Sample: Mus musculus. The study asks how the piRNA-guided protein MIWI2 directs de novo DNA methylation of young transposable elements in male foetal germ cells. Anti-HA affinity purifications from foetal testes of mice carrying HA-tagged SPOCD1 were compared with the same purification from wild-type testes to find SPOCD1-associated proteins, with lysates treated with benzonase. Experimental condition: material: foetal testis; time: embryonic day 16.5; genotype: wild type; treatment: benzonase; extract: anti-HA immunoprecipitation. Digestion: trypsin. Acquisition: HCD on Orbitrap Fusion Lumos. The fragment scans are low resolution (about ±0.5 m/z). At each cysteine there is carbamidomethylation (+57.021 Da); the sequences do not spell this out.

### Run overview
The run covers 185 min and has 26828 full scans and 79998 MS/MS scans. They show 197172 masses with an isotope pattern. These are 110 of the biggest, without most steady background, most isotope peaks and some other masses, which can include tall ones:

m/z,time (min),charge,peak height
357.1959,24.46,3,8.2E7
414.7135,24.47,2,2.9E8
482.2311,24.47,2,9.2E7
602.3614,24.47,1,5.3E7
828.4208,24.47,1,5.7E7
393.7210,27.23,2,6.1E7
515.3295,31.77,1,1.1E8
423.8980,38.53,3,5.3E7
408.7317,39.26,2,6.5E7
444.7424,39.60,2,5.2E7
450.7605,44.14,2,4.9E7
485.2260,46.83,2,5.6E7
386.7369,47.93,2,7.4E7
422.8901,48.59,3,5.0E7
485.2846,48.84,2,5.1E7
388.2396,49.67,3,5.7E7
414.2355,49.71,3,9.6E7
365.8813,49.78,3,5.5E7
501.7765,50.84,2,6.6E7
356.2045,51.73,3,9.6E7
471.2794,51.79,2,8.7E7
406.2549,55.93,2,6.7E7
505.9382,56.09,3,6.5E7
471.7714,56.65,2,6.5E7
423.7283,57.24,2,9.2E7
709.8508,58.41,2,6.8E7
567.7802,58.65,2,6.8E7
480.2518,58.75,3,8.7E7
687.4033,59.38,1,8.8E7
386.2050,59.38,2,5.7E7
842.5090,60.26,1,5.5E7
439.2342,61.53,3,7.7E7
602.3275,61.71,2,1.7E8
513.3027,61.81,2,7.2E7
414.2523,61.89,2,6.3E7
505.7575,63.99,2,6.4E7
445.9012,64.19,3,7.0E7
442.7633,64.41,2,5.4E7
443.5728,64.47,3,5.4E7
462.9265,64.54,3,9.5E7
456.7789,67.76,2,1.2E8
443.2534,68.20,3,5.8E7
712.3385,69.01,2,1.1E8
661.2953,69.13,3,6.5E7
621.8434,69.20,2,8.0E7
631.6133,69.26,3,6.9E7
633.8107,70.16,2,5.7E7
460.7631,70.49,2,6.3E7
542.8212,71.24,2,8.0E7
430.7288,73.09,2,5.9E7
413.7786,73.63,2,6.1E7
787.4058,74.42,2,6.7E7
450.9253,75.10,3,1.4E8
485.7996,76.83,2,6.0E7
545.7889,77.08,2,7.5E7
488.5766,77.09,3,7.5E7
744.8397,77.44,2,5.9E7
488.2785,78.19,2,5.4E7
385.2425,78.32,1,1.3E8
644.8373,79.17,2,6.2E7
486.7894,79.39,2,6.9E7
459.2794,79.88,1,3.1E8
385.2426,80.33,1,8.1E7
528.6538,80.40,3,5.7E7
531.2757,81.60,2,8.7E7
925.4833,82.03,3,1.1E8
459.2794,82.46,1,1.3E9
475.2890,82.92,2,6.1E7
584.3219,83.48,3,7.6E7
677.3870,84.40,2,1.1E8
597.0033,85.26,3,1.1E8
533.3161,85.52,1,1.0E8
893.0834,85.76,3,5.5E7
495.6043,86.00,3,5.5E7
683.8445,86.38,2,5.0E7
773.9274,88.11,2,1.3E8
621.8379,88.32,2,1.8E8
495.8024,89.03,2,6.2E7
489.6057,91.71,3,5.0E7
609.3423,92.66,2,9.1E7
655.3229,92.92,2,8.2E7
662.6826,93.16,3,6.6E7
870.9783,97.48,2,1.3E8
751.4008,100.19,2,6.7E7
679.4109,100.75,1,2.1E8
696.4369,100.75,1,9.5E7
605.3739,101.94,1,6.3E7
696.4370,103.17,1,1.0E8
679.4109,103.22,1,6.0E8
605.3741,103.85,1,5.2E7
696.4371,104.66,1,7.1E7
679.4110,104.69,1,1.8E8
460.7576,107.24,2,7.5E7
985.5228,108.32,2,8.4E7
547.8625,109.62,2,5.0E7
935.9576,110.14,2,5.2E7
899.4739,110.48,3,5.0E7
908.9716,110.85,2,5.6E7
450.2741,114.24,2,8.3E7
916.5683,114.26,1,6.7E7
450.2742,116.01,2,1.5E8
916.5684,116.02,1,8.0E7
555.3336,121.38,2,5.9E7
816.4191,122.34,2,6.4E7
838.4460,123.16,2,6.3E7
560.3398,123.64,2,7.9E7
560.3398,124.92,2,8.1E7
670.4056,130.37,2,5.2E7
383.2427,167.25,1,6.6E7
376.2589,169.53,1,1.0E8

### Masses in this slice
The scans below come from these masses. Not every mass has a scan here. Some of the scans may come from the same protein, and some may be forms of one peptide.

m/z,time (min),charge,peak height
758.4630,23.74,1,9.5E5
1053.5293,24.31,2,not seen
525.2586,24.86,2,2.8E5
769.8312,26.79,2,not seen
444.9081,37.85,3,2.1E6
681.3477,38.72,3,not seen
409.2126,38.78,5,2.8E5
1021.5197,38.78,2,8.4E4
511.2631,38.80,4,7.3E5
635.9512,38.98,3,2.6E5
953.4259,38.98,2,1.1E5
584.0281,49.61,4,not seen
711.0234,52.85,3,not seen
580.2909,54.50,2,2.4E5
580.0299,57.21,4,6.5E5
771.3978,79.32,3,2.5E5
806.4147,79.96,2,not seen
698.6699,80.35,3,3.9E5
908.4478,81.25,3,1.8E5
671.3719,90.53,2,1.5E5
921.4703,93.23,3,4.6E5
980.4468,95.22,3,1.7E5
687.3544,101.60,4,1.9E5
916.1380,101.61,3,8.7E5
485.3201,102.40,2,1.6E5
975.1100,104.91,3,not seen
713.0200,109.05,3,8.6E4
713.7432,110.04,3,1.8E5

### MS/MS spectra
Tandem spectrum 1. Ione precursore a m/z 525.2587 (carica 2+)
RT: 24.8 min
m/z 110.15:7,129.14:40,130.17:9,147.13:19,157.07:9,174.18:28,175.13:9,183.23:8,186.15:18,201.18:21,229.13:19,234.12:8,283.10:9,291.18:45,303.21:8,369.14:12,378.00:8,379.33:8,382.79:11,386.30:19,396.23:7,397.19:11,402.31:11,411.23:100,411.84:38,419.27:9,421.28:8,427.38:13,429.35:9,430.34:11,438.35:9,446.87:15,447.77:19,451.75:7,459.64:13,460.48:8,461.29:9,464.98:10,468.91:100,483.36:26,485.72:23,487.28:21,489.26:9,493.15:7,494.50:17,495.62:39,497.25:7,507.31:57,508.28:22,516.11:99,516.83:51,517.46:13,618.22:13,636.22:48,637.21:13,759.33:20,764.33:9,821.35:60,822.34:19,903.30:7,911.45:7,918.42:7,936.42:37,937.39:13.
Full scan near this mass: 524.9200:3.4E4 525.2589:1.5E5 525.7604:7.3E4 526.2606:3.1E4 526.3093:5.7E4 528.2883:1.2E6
Identified fragments: 129.14: y(1)-H2O | 147.13: y(1) | 201.18: a(2) | 229.13: b(2) | 234.12: y(2) | 291.18: y(3) | 382.79: y(7)²⁺ | 386.30: a(4) | 396.23: b(4)-H2O | 397.19: b(4)-NH3 | 411.23: y(8)²⁺ | 468.91: y(9)²⁺ | 489.26: y(5)-H2O | 507.31: y(5) | 508.28: y(5) 13C | 516.11: parent-H2O²⁺ | 636.22: y(6) | 637.21: y(6) 13C | 759.33: b(7) | 764.33: y(7) | 821.35: y(8) | 822.34: y(8) 13C | 903.30: b(9) | 918.42: y(9)-H2O | 936.42: y(9) | 937.39: y(9) 13C
Peptide: LDGKETDGSK [firm]
Source protein: 3'-5' exoribonuclease 1 (Eri1, Q7TMF2)

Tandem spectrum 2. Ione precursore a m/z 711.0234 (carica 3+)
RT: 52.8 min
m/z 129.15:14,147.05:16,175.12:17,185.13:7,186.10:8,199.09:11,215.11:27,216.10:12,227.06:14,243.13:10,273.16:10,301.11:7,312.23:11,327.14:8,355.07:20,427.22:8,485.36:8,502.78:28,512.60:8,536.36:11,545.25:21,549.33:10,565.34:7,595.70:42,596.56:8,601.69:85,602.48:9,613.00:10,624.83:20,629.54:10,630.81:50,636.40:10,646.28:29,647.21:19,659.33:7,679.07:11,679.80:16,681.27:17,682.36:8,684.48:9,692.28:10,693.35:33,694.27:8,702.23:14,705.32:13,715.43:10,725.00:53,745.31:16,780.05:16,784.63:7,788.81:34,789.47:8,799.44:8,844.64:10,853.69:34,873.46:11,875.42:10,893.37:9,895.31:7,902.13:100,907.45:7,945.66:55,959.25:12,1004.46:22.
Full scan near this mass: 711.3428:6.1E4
Identified fragments: 175.12: y(1) | 199.09: b(2)-NH3 | 273.16: y(5)²⁺ | 536.36: y(10)²⁺ | 545.25: y(5) | 630.81: y(12)²⁺ | 646.28: y(6) | 681.27: y(13)²⁺ | 684.48: b(7) | 705.32: parent-H2O³⁺ | 745.31: y(7) | 873.46: y(8)
Peptide: SQASRPGSTTSPTQVTPAMAR [firm]
Source protein: cDNA sequence BC034090 (BC034090, A0A087WP46)

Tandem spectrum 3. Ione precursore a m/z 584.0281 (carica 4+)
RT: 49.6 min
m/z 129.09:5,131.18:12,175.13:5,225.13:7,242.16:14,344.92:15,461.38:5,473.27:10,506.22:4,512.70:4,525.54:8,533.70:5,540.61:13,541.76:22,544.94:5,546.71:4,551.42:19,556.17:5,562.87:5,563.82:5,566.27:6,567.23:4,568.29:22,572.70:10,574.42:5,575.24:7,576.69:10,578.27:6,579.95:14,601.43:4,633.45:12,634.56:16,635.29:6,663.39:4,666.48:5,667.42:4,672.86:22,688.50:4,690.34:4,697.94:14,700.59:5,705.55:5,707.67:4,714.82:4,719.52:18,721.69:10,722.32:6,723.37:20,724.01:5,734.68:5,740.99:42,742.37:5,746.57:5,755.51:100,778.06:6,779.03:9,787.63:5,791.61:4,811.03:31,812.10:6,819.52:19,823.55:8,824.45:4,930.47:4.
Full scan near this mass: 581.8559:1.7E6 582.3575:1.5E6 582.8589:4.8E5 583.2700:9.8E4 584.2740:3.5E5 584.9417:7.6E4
Identified fragments: 175.13: y(1) | 344.92: y(6)²⁺ | 473.27: y(4) | 541.76: y(15)³⁺ | 544.94: y(10)²⁺ | 568.29: a(5) | 601.43: y(5) | 634.56: y(17)³⁺ | 672.86: y(18)³⁺ | 688.50: y(6) | 705.55: y(13)²⁺ | 721.69: y(19)³⁺ | 740.99: y(20)³⁺ | 823.55: b(15)²⁺
Peptide: LGM[Oxidation]DYDGRPHSGLDDSKNIAR [firm]
Source protein: 3'-5' exoribonuclease 1 (Eri1, Q7TMF2)

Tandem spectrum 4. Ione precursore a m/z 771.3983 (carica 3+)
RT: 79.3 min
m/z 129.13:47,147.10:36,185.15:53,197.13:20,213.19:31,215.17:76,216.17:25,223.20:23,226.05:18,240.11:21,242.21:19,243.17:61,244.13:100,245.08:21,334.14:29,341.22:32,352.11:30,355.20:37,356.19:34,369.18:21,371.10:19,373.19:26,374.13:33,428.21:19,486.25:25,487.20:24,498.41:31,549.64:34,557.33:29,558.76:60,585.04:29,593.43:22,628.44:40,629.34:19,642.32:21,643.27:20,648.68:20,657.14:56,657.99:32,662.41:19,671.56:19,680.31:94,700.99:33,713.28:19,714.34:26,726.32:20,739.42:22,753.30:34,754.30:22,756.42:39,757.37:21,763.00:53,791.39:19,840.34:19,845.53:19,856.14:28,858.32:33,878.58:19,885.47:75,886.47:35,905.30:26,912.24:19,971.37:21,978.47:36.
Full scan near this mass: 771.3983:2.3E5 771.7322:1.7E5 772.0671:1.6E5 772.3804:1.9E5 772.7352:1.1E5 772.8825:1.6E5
Identified fragments: 129.13: y(1)-H2O | 147.10: y(1) | 215.17: a(2) | 226.05: y(2)-H2O or b(2)-NH3 | 243.17: b(2) | 244.13: y(2) | 373.19: y(3) | 374.13: b(3) | 486.25: y(4) | 557.33: y(5) | 628.44: y(6) | 629.34: y(6) 13C | 714.34: b(12)²⁺ | 739.42: y(7)-NH3 | 756.42: y(7) | 757.37: y(7) 13C | 840.34: b(7)-H2O | 856.14: y(15)²⁺ | 858.32: b(7) | 878.58: b(15)²⁺ | 885.47: y(8) | 886.47: y(8) 13C
Peptide: ELMVEKQQEALQEQAALEPK [firm]
Source protein: CDK5 regulatory subunit-associated protein 3 (Cdk5rap3, Q99LM2)

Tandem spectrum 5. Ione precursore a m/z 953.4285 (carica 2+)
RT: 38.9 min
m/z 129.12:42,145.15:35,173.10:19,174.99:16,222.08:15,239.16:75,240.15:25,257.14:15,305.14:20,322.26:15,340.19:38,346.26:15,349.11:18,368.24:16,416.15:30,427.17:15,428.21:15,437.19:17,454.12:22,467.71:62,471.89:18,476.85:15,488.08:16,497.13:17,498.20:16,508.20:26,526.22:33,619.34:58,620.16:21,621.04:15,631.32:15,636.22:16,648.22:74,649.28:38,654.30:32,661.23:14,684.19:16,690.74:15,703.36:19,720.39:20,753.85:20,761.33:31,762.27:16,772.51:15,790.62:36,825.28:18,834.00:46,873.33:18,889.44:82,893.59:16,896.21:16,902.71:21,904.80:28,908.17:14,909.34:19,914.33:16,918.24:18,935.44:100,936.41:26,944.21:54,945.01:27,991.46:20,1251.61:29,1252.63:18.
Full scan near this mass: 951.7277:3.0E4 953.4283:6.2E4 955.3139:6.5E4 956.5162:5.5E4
Identified fragments: 239.16: b(2) | 322.26: b(3)-H2O | 340.19: b(3) | 508.20: b(5)-H2O | 526.22: b(5) | 619.34: y(5) | 620.16: y(5) 13C | 654.30: b(6) | 834.00: y(14)²⁺ | 902.71: y(15)²⁺ | 914.33: b(8) | 944.21: parent-H2O²⁺ | 991.46: y(8) | 1251.61: y(10) | 1252.63: y(10) 13C
Peptide: THTGEKPYPCDVCGQR isolated at M+1 [good]
Source protein: Zinc finger protein 652 (Znf652, Q5DU09)

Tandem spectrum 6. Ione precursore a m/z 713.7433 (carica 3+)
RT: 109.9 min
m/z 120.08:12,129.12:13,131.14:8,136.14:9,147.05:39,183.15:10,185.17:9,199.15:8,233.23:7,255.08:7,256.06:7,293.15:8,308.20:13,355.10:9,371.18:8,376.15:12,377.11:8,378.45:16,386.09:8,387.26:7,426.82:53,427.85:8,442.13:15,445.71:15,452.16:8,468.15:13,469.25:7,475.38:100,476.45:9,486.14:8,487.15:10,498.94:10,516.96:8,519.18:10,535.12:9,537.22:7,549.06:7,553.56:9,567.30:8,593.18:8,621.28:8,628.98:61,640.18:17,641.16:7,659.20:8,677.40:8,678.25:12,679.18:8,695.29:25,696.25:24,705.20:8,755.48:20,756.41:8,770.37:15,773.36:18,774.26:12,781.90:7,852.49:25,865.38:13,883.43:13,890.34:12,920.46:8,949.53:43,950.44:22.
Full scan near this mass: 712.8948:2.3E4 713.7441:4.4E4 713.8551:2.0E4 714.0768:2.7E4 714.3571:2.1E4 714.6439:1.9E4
Identified fragments: 183.15: b(2)-H2O | 255.08: y(2)-NH3 | 378.45: y(7)²⁺ | 426.82: y(8)²⁺ | 475.38: y(9)²⁺ | 628.98: y(12)²⁺ | 755.48: y(7) | 756.41: y(7) 13C | 770.37: b(8) | 852.49: y(8) | 865.38: b(9)-H2O | 883.43: b(9) | 949.53: y(9) | 950.44: y(9) 13C
Peptide: VTQSPGTVIPPLPPPSSVLPR [good]
Source protein: Armadillo repeat-containing X-linked protein 2 (Armcx2, Q6A058)

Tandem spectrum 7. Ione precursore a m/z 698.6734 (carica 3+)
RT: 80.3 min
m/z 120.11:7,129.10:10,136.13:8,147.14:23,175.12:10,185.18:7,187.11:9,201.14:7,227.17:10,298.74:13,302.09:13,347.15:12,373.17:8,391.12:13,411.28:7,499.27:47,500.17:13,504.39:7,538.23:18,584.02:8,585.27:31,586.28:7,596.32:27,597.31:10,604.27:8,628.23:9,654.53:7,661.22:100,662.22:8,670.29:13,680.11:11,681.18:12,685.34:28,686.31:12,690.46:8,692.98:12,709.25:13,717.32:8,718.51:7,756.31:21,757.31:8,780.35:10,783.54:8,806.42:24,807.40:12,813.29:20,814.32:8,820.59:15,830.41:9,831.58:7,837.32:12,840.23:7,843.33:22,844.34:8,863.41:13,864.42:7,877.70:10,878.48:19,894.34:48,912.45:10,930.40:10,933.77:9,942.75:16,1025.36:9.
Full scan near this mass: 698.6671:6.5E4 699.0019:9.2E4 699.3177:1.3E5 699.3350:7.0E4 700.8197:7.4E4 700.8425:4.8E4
Identified fragments: 175.12: y(1) | 504.39: y(4) | 628.23: y(11)²⁺ | 661.22: y(19)³⁺ or b(14)-H2O²⁺ | 670.29: b(14)²⁺ | 685.34: y(12)²⁺ | 692.98: parent-H2O³⁺ | 756.31: y(6) | 757.31: y(6) 13C | 813.29: y(7) | 814.32: y(7) 13C | 820.59: y(16)²⁺ | 840.23: b(9) | 912.45: y(8) | 942.75: y(18)²⁺
Peptide: IPEDGGGVDLTQVGHDELSR [good]; else RVQDPPLGEDGSSAFFSER [speculative]
The evidence is split between these peptides.
Source protein: Zinc finger and BTB domain containing 10 (Zbtb10, E9Q8X5)

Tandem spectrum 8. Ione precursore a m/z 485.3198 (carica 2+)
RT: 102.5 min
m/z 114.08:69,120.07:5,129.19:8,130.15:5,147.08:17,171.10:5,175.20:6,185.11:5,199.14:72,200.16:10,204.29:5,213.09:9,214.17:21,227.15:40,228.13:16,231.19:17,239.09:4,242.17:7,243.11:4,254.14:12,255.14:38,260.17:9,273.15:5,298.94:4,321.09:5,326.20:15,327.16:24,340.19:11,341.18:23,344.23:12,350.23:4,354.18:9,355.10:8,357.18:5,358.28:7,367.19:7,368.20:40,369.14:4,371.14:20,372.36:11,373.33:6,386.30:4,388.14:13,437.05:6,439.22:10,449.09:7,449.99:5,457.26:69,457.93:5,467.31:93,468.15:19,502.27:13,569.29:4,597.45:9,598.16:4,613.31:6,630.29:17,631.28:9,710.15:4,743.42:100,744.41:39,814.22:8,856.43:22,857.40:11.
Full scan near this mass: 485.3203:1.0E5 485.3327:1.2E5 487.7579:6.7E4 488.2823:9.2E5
Identified fragments: 147.08: y(1) | 199.14: a(2) | 227.15: b(2) | 242.17: y(2)-H2O | 260.17: y(2) | 340.19: b(3) | 502.27: y(4) | 569.29: a(5) | 597.45: b(5) | 613.31: y(5)-NH3 | 630.29: y(5) | 631.28: y(5) 13C | 743.42: y(6) | 744.41: y(6) 13C | 856.43: y(7) | 857.40: y(7) 13C
Peptide: LLLQEILK [firm]
Source protein: cDNA sequence BC034090 (BC034090, A0A087WP46)

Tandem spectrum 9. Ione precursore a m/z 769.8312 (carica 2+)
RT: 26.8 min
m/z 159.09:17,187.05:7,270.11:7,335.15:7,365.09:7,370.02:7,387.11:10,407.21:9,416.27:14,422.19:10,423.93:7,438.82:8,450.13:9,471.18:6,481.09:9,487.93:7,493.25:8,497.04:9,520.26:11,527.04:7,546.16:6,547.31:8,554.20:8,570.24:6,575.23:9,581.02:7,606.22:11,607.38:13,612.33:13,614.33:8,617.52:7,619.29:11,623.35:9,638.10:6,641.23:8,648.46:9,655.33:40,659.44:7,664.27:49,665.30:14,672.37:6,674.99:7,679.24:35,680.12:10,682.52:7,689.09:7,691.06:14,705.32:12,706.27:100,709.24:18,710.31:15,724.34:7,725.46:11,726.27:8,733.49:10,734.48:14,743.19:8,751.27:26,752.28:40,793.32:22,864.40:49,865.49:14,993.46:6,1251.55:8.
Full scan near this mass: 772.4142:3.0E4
Identified fragments: 159.09: b(2) | 270.11: b(3)-H2O | 335.15: y(3) | 422.19: y(4) | 471.18: b(6)-H2O | 546.16: b(7) | 554.20: y(12)²⁺ | 607.38: y(6) | 664.27: y(7) | 665.30: y(7) 13C | 691.06: y(15)²⁺ | 725.46: y(16)-H2O²⁺ | 734.48: y(16)²⁺ | 793.32: y(8) | 864.40: y(9) | 865.49: y(9) 13C | 993.46: y(10) | 1251.55: y(14)
Peptide: ASEGSGGEAEGGQSTSK [firm]
Source protein: MAGE family member A13 (Magea13, Q99PA7)

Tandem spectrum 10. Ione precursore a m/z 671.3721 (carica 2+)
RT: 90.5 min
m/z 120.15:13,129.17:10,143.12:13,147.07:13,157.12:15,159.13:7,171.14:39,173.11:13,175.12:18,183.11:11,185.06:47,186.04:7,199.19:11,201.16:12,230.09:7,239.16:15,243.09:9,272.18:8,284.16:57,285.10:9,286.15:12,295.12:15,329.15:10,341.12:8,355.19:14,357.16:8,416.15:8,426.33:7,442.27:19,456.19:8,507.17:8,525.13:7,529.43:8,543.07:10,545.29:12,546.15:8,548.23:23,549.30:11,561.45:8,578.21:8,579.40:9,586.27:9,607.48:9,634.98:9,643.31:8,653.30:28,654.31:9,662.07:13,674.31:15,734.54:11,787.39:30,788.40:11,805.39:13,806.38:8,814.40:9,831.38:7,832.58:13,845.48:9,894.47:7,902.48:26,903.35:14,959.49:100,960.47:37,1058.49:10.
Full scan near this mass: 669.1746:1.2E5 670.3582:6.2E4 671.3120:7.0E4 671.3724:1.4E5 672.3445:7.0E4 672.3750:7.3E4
Identified fragments: 157.12: a(2) or y(1)-H2O | 175.12: y(1) | 185.06: b(2) | 284.16: b(3) | 286.15: y(2)-NH3 | 355.19: a(4) | 416.15: y(3) | 545.29: y(4) | 579.40: y(10)²⁺ | 674.31: y(5) | 787.39: y(6) | 788.40: y(6) 13C | 902.48: y(7) | 903.35: y(7) 13C | 959.49: y(8) | 960.47: y(8) 13C | 1058.49: y(9)
Peptide: LAVVGDLEEIQR [firm]
Source protein: Gamma-tubulin complex component 6 (Tubgcp6, G5E8P0)

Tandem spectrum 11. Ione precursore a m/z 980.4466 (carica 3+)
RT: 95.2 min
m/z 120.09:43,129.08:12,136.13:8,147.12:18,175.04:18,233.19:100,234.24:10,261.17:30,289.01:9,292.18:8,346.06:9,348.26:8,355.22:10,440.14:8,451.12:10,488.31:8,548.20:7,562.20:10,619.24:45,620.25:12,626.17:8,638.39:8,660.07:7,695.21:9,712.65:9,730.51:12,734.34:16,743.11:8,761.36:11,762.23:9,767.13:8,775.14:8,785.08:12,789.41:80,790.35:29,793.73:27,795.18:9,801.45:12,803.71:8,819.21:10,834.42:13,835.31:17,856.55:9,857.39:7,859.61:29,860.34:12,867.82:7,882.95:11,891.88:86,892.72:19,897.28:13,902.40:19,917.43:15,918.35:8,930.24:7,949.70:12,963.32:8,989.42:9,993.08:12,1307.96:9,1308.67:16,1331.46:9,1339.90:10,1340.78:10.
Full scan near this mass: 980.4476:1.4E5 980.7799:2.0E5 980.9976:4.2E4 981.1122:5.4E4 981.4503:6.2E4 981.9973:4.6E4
Identified fragments: 120.09: Imm-F | 136.13: Imm-Y | 175.04: y(1) | 233.19: a(2) | 261.17: b(2) | 289.01: y(2) | 348.26: b(3) | 562.20: y(4) | 619.24: y(5) | 620.25: y(5) 13C | 734.34: y(6) | 793.73: y(13)²⁺ | 834.42: y(14)-H2O²⁺ | 835.31: y(7) | 882.95: y(15)-H2O²⁺ | 891.88: y(15)²⁺ | 949.70: y(16)²⁺ | 993.08: y(17)²⁺ | 1339.90: y(24)²⁺
Peptide: FISSNGSDFSDPVYKEIAM[Oxidation]TN[Deamidated]GCINR [good]
Source protein: 3'-5' exoribonuclease 1 (Eri1, Q7TMF2)

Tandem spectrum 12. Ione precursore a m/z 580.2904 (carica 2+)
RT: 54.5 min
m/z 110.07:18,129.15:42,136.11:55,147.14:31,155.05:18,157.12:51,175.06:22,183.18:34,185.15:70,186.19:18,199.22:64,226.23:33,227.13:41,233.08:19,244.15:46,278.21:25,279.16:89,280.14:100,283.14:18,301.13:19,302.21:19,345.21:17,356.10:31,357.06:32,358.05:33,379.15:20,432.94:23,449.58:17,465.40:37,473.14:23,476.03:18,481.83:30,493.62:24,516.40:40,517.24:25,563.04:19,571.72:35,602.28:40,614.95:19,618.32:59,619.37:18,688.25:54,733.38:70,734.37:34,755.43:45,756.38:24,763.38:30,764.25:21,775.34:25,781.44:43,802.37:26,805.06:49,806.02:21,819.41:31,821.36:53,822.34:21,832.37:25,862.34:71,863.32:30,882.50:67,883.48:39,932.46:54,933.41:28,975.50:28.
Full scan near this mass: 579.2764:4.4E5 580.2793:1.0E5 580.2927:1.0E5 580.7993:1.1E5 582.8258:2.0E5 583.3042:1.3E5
Identified fragments: 157.12: y(1)-H2O | 175.06: y(1) | 278.21: b(2) | 379.15: b(3) | 571.72: parent-H2O²⁺ | 618.32: y(5) | 619.37: y(5) 13C | 781.44: y(6) | 882.50: y(7) | 883.48: y(7) 13C
Peptide: YNTYTQTLR [good]
Source protein: Rho GTPase-activating protein 28 (Arhgap28, Q8BN58)

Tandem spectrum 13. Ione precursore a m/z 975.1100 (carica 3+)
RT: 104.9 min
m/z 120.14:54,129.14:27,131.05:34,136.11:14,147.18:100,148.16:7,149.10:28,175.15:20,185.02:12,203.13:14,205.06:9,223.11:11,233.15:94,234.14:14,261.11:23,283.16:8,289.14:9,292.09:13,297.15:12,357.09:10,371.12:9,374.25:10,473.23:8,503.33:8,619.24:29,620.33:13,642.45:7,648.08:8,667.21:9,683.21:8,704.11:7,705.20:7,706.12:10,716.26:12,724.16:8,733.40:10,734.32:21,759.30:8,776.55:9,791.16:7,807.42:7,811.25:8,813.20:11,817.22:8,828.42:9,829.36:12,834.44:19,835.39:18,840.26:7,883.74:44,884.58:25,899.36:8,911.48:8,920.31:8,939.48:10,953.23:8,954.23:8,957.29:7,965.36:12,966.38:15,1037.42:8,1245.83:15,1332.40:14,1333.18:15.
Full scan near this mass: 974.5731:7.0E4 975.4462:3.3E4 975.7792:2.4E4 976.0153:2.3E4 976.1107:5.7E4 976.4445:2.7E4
Compared with scan 11, this peptide measures about 16.01 Da lighter. The peaks in common include that scan's b(2), y(1), y(2), y(5) and y(6). Shifted by that mass, divided by the ion's charge: that scan's y(15)²⁺ to 883.74.
Identified fragments: 120.14: Imm-F | 131.05: b(2)²⁺ | 136.11: Imm-Y | 175.15: y(1) | 233.15: a(2) | 261.11: b(2) | 289.14: y(2) | 619.24: y(5) | 620.33: y(5) 13C | 706.12: y(18)³⁺ | 716.26: y(6)-H2O | 734.32: y(6) | 759.30: b(14)²⁺ | 817.22: y(7)-H2O | 883.74: y(15)²⁺ | 966.38: y(8) | 1037.42: y(9) | 1332.40: y(24)²⁺
Peptide: FISSNGSDFSDPVYKEIAMTN[Deamidated]GCINR [fair]; else FISSN[Deamidated]GSDFSDPVYKEIAMTNGCINR [speculative]
The fragments leave the site open.
Source protein: 3'-5' exoribonuclease 1 (Eri1, Q7TMF2), if the peptide is right

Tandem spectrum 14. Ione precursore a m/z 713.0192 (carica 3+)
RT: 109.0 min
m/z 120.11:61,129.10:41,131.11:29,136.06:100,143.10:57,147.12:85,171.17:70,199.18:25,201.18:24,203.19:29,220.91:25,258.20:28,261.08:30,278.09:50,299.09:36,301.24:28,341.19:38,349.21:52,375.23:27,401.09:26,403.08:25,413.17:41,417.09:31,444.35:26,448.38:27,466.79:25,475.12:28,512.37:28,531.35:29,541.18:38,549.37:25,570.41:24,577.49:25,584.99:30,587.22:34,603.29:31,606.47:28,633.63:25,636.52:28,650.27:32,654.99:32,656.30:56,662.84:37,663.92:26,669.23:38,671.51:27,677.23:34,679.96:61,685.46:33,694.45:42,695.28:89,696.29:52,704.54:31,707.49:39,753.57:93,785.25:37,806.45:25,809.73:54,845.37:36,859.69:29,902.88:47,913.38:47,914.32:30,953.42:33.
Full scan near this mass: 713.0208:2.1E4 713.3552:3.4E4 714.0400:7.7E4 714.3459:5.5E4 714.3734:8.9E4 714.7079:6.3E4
Identified fragments: 120.11: Imm-F | 136.06: Imm-Y | 143.10: a(2) | 171.17: b(2) | 220.91: y(3)²⁺ | 541.18: y(4) | 587.22: y(9)²⁺ | 656.30: y(5) | 677.23: b(12)²⁺ | 679.96: y(11)²⁺ | 753.57: y(12)²⁺ | 785.25: y(6) | 809.73: y(13)²⁺ | 845.37: y(14)²⁺ | 902.88: y(15)²⁺ | 913.38: y(7) | 914.32: y(7) 13C
Peptide: VAYNALFANLFQEDTHQR [firm]
Source protein: Gamma-tubulin complex component 6 (Tubgcp6, G5E8P0)

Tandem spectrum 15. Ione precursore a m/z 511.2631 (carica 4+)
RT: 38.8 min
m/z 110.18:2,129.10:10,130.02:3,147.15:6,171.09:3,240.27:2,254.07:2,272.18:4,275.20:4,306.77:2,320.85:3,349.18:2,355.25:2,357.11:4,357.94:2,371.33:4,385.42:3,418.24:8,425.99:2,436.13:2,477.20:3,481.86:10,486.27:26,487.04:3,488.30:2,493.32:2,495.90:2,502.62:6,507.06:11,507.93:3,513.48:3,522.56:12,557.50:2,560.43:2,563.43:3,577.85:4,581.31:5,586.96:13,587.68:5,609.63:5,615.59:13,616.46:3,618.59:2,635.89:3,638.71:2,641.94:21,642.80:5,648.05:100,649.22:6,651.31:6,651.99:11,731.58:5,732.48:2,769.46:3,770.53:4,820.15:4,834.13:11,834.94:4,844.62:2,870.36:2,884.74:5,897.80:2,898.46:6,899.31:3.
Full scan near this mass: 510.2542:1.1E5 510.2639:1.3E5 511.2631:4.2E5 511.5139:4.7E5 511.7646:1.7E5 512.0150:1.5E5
Identified fragments: 129.10: y(1)-H2O | 147.15: y(1) | 171.09: a(2) | 275.20: y(2) | 355.25: b(3) | 486.27: y(4)-NH3 | 507.06: parent-H2O⁴⁺ | 522.56: y(9)²⁺ | 581.31: b(5) | 586.96: y(10)²⁺ | 615.59: y(15)³⁺ | 648.05: y(16)³⁺ | 651.31: y(11)²⁺ | 731.58: y(12)²⁺ | 770.53: b(13)²⁺ | 844.62: y(14)²⁺ | 870.36: b(7)
Peptide: TPRPECEESRPLSVEKK [firm]
Source protein: 3'-5' exoribonuclease 1 (Eri1, Q7TMF2)

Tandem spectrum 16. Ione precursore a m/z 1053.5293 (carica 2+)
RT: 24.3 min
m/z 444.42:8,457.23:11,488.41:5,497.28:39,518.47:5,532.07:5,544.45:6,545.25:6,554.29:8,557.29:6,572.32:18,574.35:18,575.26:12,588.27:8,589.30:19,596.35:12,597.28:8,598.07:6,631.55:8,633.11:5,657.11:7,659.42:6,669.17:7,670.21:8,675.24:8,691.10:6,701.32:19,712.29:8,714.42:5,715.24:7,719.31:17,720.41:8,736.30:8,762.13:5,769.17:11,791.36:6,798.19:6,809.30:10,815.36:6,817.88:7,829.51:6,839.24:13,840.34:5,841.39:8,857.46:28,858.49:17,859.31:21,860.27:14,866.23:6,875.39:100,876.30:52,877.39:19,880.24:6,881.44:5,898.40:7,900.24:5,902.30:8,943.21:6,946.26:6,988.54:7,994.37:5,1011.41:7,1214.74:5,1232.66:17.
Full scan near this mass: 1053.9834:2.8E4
Identified fragments: nothing assigned
Peptide: unassigned

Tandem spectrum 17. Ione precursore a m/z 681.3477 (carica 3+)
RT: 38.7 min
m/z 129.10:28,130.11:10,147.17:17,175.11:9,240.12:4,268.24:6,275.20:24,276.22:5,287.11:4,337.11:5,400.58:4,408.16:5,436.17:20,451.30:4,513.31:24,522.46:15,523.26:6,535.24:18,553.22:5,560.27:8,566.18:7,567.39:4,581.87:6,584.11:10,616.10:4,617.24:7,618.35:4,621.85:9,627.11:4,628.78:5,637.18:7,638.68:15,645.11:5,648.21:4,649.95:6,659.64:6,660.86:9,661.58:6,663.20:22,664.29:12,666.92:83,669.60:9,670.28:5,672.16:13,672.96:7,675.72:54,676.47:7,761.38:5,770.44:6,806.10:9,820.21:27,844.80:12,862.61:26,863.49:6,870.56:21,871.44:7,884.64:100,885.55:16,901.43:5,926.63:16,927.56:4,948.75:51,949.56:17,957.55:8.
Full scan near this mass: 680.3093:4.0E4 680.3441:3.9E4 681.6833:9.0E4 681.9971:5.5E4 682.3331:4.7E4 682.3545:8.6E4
The same neutral mass as scan 15, at another charge and at about the same time. Shared peaks include scan 15's b(7), b(13)²⁺, y(1), y(2), y(9)²⁺ and y(14)²⁺.
Identified fragments: 129.10: y(1)-H2O | 147.17: y(1) | 275.20: y(2) | 436.17: b(7)²⁺ | 513.31: y(9)-H2O²⁺ | 522.46: y(9)²⁺ | 621.85: b(10)²⁺ | 670.28: b(11)²⁺ | 675.72: parent-H2O³⁺ | 770.44: b(13)²⁺ | 820.21: b(14)²⁺ | 844.80: y(14)²⁺ | 870.56: b(7) | 871.44: b(7) 13C | 884.64: b(15)²⁺ | 948.75: b(16)²⁺
Peptide: TPRPECEESRPLSVEKK [firm]
Source protein: 3'-5' exoribonuclease 1 (Eri1, Q7TMF2)

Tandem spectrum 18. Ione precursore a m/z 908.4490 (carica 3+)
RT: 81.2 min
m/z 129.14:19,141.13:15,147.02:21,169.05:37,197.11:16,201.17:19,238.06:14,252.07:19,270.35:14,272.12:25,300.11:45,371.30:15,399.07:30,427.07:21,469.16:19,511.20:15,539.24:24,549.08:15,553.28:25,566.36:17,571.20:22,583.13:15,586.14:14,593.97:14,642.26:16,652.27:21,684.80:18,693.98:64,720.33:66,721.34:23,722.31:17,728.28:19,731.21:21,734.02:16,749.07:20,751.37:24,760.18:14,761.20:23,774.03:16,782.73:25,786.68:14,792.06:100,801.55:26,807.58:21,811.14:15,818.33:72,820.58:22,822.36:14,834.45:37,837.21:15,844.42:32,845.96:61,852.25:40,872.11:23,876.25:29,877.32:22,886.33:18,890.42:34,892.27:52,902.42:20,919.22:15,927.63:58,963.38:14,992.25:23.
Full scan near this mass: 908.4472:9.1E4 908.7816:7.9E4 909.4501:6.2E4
Identified fragments: 129.14: y(1)-H2O | 147.02: y(1) | 272.12: b(3) | 553.28: b(6)-H2O or y(12)²⁺ | 566.36: y(6) | 571.20: b(6) | 652.27: b(7)-H2O | 693.98: y(15)²⁺ | 720.33: y(8) | 721.34: y(8) 13C | 792.06: y(17)²⁺ | 818.33: y(26)³⁺ | 834.45: y(9) | 872.11: b(19)-H2O²⁺ | 892.27: y(19)²⁺ | 927.63: y(20)²⁺ | 963.38: y(10) | 992.25: y(21)²⁺
Peptide: IGTPAMVAEASLPVHSGAAENPGTSGSSK [good]
Source protein: Armadillo repeat-containing X-linked protein 2 (Armcx2, Q6A058)

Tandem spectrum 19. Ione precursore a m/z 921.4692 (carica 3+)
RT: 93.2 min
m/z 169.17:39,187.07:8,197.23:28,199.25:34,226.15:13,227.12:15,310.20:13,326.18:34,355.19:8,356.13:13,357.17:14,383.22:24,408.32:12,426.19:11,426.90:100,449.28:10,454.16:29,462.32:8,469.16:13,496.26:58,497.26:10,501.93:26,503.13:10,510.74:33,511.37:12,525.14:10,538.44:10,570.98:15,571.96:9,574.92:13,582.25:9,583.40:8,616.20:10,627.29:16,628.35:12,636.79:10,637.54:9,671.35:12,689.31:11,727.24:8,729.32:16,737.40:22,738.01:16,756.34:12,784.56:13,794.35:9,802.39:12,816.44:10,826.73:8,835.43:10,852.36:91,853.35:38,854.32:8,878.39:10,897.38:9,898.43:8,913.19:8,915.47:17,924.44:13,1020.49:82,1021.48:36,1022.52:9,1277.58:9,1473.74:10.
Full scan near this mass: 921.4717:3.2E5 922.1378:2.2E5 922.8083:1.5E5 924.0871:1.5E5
Identified fragments: 199.25: a(2) | 227.12: b(2) | 426.90: y(7)²⁺ | 462.32: y(8)²⁺ | 469.16: b(5) | 496.26: y(4) | 497.26: y(4) 13C | 510.74: y(9)²⁺ | 574.92: y(11)²⁺ | 582.25: b(6) | 627.29: y(5) | 689.31: y(13)²⁺ | 729.32: b(7) | 737.40: y(14)²⁺ or y(6)-H2O | 794.35: y(15)²⁺ | 816.44: b(8) | 826.73: y(24)³⁺ | 835.43: y(7)-NH3 | 852.36: y(7) | 853.35: y(7) 13C | 897.38: b(9)-H2O | 915.47: b(9) | 924.44: y(18)²⁺ | 1020.49: y(9) | 1021.48: y(9) 13C | 1277.58: y(12) | 1473.74: y(14)
Peptide: ILGGQLM[Oxidation]SVSSSLPVEGAPAPQMPHSR [firm]
Source protein: 3'-5' exoribonuclease 1 (Eri1, Q7TMF2)

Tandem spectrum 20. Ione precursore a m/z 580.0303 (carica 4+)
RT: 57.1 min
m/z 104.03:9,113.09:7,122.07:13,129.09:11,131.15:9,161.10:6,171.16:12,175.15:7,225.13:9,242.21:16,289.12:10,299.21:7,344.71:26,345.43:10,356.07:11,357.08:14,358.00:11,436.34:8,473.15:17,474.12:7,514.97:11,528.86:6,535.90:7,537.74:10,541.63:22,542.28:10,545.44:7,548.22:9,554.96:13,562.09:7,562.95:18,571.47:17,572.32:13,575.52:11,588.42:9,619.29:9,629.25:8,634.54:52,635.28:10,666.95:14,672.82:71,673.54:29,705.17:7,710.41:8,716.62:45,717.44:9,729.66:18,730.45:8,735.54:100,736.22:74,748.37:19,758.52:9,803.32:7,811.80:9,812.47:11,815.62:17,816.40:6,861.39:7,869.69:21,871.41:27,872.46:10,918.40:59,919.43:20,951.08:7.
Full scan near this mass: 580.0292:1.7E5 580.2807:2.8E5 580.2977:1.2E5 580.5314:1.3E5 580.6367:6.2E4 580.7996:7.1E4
Relative to scan 3, this peptide measures about 15.99 Da lighter. The peaks in common include scan 3's y(1), y(4), y(13)²⁺, y(17)³⁺ and y(18)³⁺. Shifted by that mass, divided by the ion's charge: scan 3's b(15)²⁺ to 815.62, y(19)³⁺ to 716.62, y(20)³⁺ to 735.54.
Identified fragments: 104.03: Imm-M | 171.16: b(2) | 175.15: y(1) | 473.15: y(4) | 474.12: y(4) 13C | 562.09: b(5)-H2O | 575.52: parent-H2O⁴⁺ | 588.42: y(11)²⁺ | 634.54: y(17)³⁺ | 672.82: y(18)³⁺ | 705.17: y(13)²⁺ | 716.62: y(19)³⁺ | 735.54: y(20)³⁺ | 803.32: y(7) | 811.80: y(15)²⁺ | 815.62: b(15)²⁺ | 869.69: y(16)²⁺ | 918.40: y(8) | 919.43: y(8) 13C | 951.08: y(17)²⁺
Peptide: LGMDYDGRPHSGLDDSKNIAR [firm]
Source protein: 3'-5' exoribonuclease 1 (Eri1, Q7TMF2)

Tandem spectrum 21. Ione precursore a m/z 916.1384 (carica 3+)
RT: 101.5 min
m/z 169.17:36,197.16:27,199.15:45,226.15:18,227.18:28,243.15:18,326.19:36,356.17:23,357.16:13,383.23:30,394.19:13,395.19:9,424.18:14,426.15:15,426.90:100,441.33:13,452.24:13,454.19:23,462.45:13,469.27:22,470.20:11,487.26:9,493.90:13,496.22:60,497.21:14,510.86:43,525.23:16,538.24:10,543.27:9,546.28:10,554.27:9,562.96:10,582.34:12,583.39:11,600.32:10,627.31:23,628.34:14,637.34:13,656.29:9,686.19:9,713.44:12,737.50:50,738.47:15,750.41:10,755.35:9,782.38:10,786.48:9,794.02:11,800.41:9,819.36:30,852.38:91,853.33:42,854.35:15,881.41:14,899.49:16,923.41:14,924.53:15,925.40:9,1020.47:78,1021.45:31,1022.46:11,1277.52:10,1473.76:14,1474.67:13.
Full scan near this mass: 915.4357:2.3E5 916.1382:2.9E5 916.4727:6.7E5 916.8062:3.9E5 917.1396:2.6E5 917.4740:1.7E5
Relative to scan 19, this peptide measures about 15.99 Da lighter. The peaks in common include that scan's y(7)²⁺, y(8)²⁺, y(9), y(9)²⁺, y(12), y(14), y(15)²⁺ and y(18)²⁺. Shifted by that mass: that scan's b(7) to 713.44, b(8) to 800.41, b(9) to 899.49.
Identified fragments: 199.15: a(2) | 227.18: b(2) | 426.90: y(7)²⁺ | 452.24: b(5)-NH3 | 462.45: y(8)²⁺ | 469.27: b(5) | 493.90: b(10)²⁺ | 496.22: y(4) | 497.21: y(4) 13C | 510.86: y(9)²⁺ | 546.28: y(10)²⁺ | 582.34: b(6) | 627.31: y(5) | 637.34: b(13)²⁺ | 686.19: b(14)²⁺ | 713.44: b(7) | 737.50: y(14)²⁺ | 755.35: y(6) | 782.38: b(8)-H2O | 794.02: y(15)²⁺ | 800.41: b(8) | 819.36: b(17)-H2O²⁺ | 852.38: y(7) | 853.33: y(7) 13C | 881.41: y(17)²⁺ or b(9)-H2O | 899.49: b(9) | 923.41: y(8) | 924.53: y(18)²⁺ | 1020.47: y(9) | 1021.45: y(9) 13C | 1277.52: y(12) | 1473.76: y(14) | 1474.67: y(14) 13C
Peptide: ILGGQLMSVSSSLPVEGAPAPQMPHSR [firm]
Source protein: 3'-5' exoribonuclease 1 (Eri1, Q7TMF2)

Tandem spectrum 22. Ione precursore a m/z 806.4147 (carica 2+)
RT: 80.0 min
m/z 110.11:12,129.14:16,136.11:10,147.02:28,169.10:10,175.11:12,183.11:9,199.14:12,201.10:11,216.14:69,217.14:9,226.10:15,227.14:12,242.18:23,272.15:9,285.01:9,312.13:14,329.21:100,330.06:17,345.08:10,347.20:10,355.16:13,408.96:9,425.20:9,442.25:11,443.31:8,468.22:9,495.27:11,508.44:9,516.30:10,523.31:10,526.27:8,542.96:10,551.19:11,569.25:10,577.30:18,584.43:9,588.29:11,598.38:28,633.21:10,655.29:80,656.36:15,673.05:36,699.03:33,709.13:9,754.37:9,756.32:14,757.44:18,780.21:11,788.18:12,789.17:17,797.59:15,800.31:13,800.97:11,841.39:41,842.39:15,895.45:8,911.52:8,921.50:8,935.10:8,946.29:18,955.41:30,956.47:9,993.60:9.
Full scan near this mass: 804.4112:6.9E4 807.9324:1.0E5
Identified fragments: 175.11: y(1) | 199.14: b(2)-NH3 | 216.14: b(2) | 272.15: y(2) | 312.13: b(3)-NH3 | 329.21: y(3) or b(3) | 425.20: b(4)-NH3 | 442.25: b(4) | 598.38: y(6) | 655.29: y(7) | 656.36: y(7) 13C | 699.03: y(13)²⁺ | 754.37: b(7)-NH3 | 797.59: parent-H2O²⁺ | 841.39: y(8) | 842.39: y(8) 13C | 955.41: y(9) | 956.47: y(9) 13C
Peptide: SQLISQNWGPATGPR [firm]
Source protein: Gamma-tubulin complex component 6 (Tubgcp6, G5E8P0)

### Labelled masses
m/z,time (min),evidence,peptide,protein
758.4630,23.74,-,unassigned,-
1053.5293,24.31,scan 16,unassigned,-
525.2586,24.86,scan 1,LDGKETDGSK,Eri1
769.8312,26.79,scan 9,ASEGSGGEAEGGQSTSK,Magea13
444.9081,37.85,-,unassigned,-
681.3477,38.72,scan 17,TPRPECEESRPLSVEKK,Eri1
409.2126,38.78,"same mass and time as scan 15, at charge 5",TPRPECEESRPLSVEKK,Eri1
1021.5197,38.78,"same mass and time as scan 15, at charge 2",TPRPECEESRPLSVEKK,Eri1
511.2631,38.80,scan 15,TPRPECEESRPLSVEKK,Eri1
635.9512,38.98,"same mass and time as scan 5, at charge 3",THTGEKPYPCDVCGQR isolated at M+1,Znf652
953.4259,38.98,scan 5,THTGEKPYPCDVCGQR isolated at M+1,Znf652
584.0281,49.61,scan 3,LGM[Oxidation]DYDGRPHSGLDDSKNIAR,Eri1
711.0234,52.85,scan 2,SQASRPGSTTSPTQVTPAMAR,cDNA sequence BC034090 (A0A087WP46)
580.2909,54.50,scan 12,YNTYTQTLR,Arhgap28
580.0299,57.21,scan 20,LGMDYDGRPHSGLDDSKNIAR,Eri1
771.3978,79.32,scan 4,ELMVEKQQEALQEQAALEPK,Cdk5rap3
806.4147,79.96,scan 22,SQLISQNWGPATGPR,Tubgcp6
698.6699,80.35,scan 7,IPEDGGGVDLTQVGHDELSR,Zbtb10
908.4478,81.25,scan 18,IGTPAMVAEASLPVHSGAAENPGTSGSSK,Armcx2
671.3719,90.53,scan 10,LAVVGDLEEIQR,Tubgcp6
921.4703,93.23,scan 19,ILGGQLM[Oxidation]SVSSSLPVEGAPAPQMPHSR,Eri1
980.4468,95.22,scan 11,FISSNGSDFSDPVYKEIAM[Oxidation]TN[Deamidated]GCINR,Eri1
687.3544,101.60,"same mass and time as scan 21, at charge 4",ILGGQLMSVSSSLPVEGAPAPQMPHSR,Eri1
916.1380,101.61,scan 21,ILGGQLMSVSSSLPVEGAPAPQMPHSR,Eri1
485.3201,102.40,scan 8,LLLQEILK,cDNA sequence BC034090 (A0A087WP46)
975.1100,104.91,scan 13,FISSNGSDFSDPVYKEIAMTN[Deamidated]GCINR (uncertain),"Eri1, if the peptide is right"
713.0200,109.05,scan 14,VAYNALFANLFQEDTHQR,Tubgcp6
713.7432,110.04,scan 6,VTQSPGTVIPPLPPPSSVLPR,Armcx2

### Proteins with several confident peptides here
- Scans 1, 3, 11, 15, 17, 19, 20 and 21: 5 peptides of 3'-5' exoribonuclease 1 (Eri1, Q7TMF2). These scans cover residues 18-34, 39-74, 280-300 and 318-344 of its 345 residues. Scan 13 may belong here too.
- Scans 2 and 8: 2 peptides of cDNA sequence BC034090 (BC034090, A0A087WP46). These scans cover residues 14-34 and 286-293 of its 1202 residues.
- Scans 6 and 18: 2 peptides of Armadillo repeat-containing X-linked protein 2 (Armcx2, Q6A058). These scans cover residues 266-286 and 374-402 of its 784 residues.
- Scans 10, 14 and 22: 3 peptides of Gamma-tubulin complex component 6 (Tubgcp6, G5E8P0). These scans cover residues 40-57, 1650-1661 and 1699-1713 of its 1769 residues.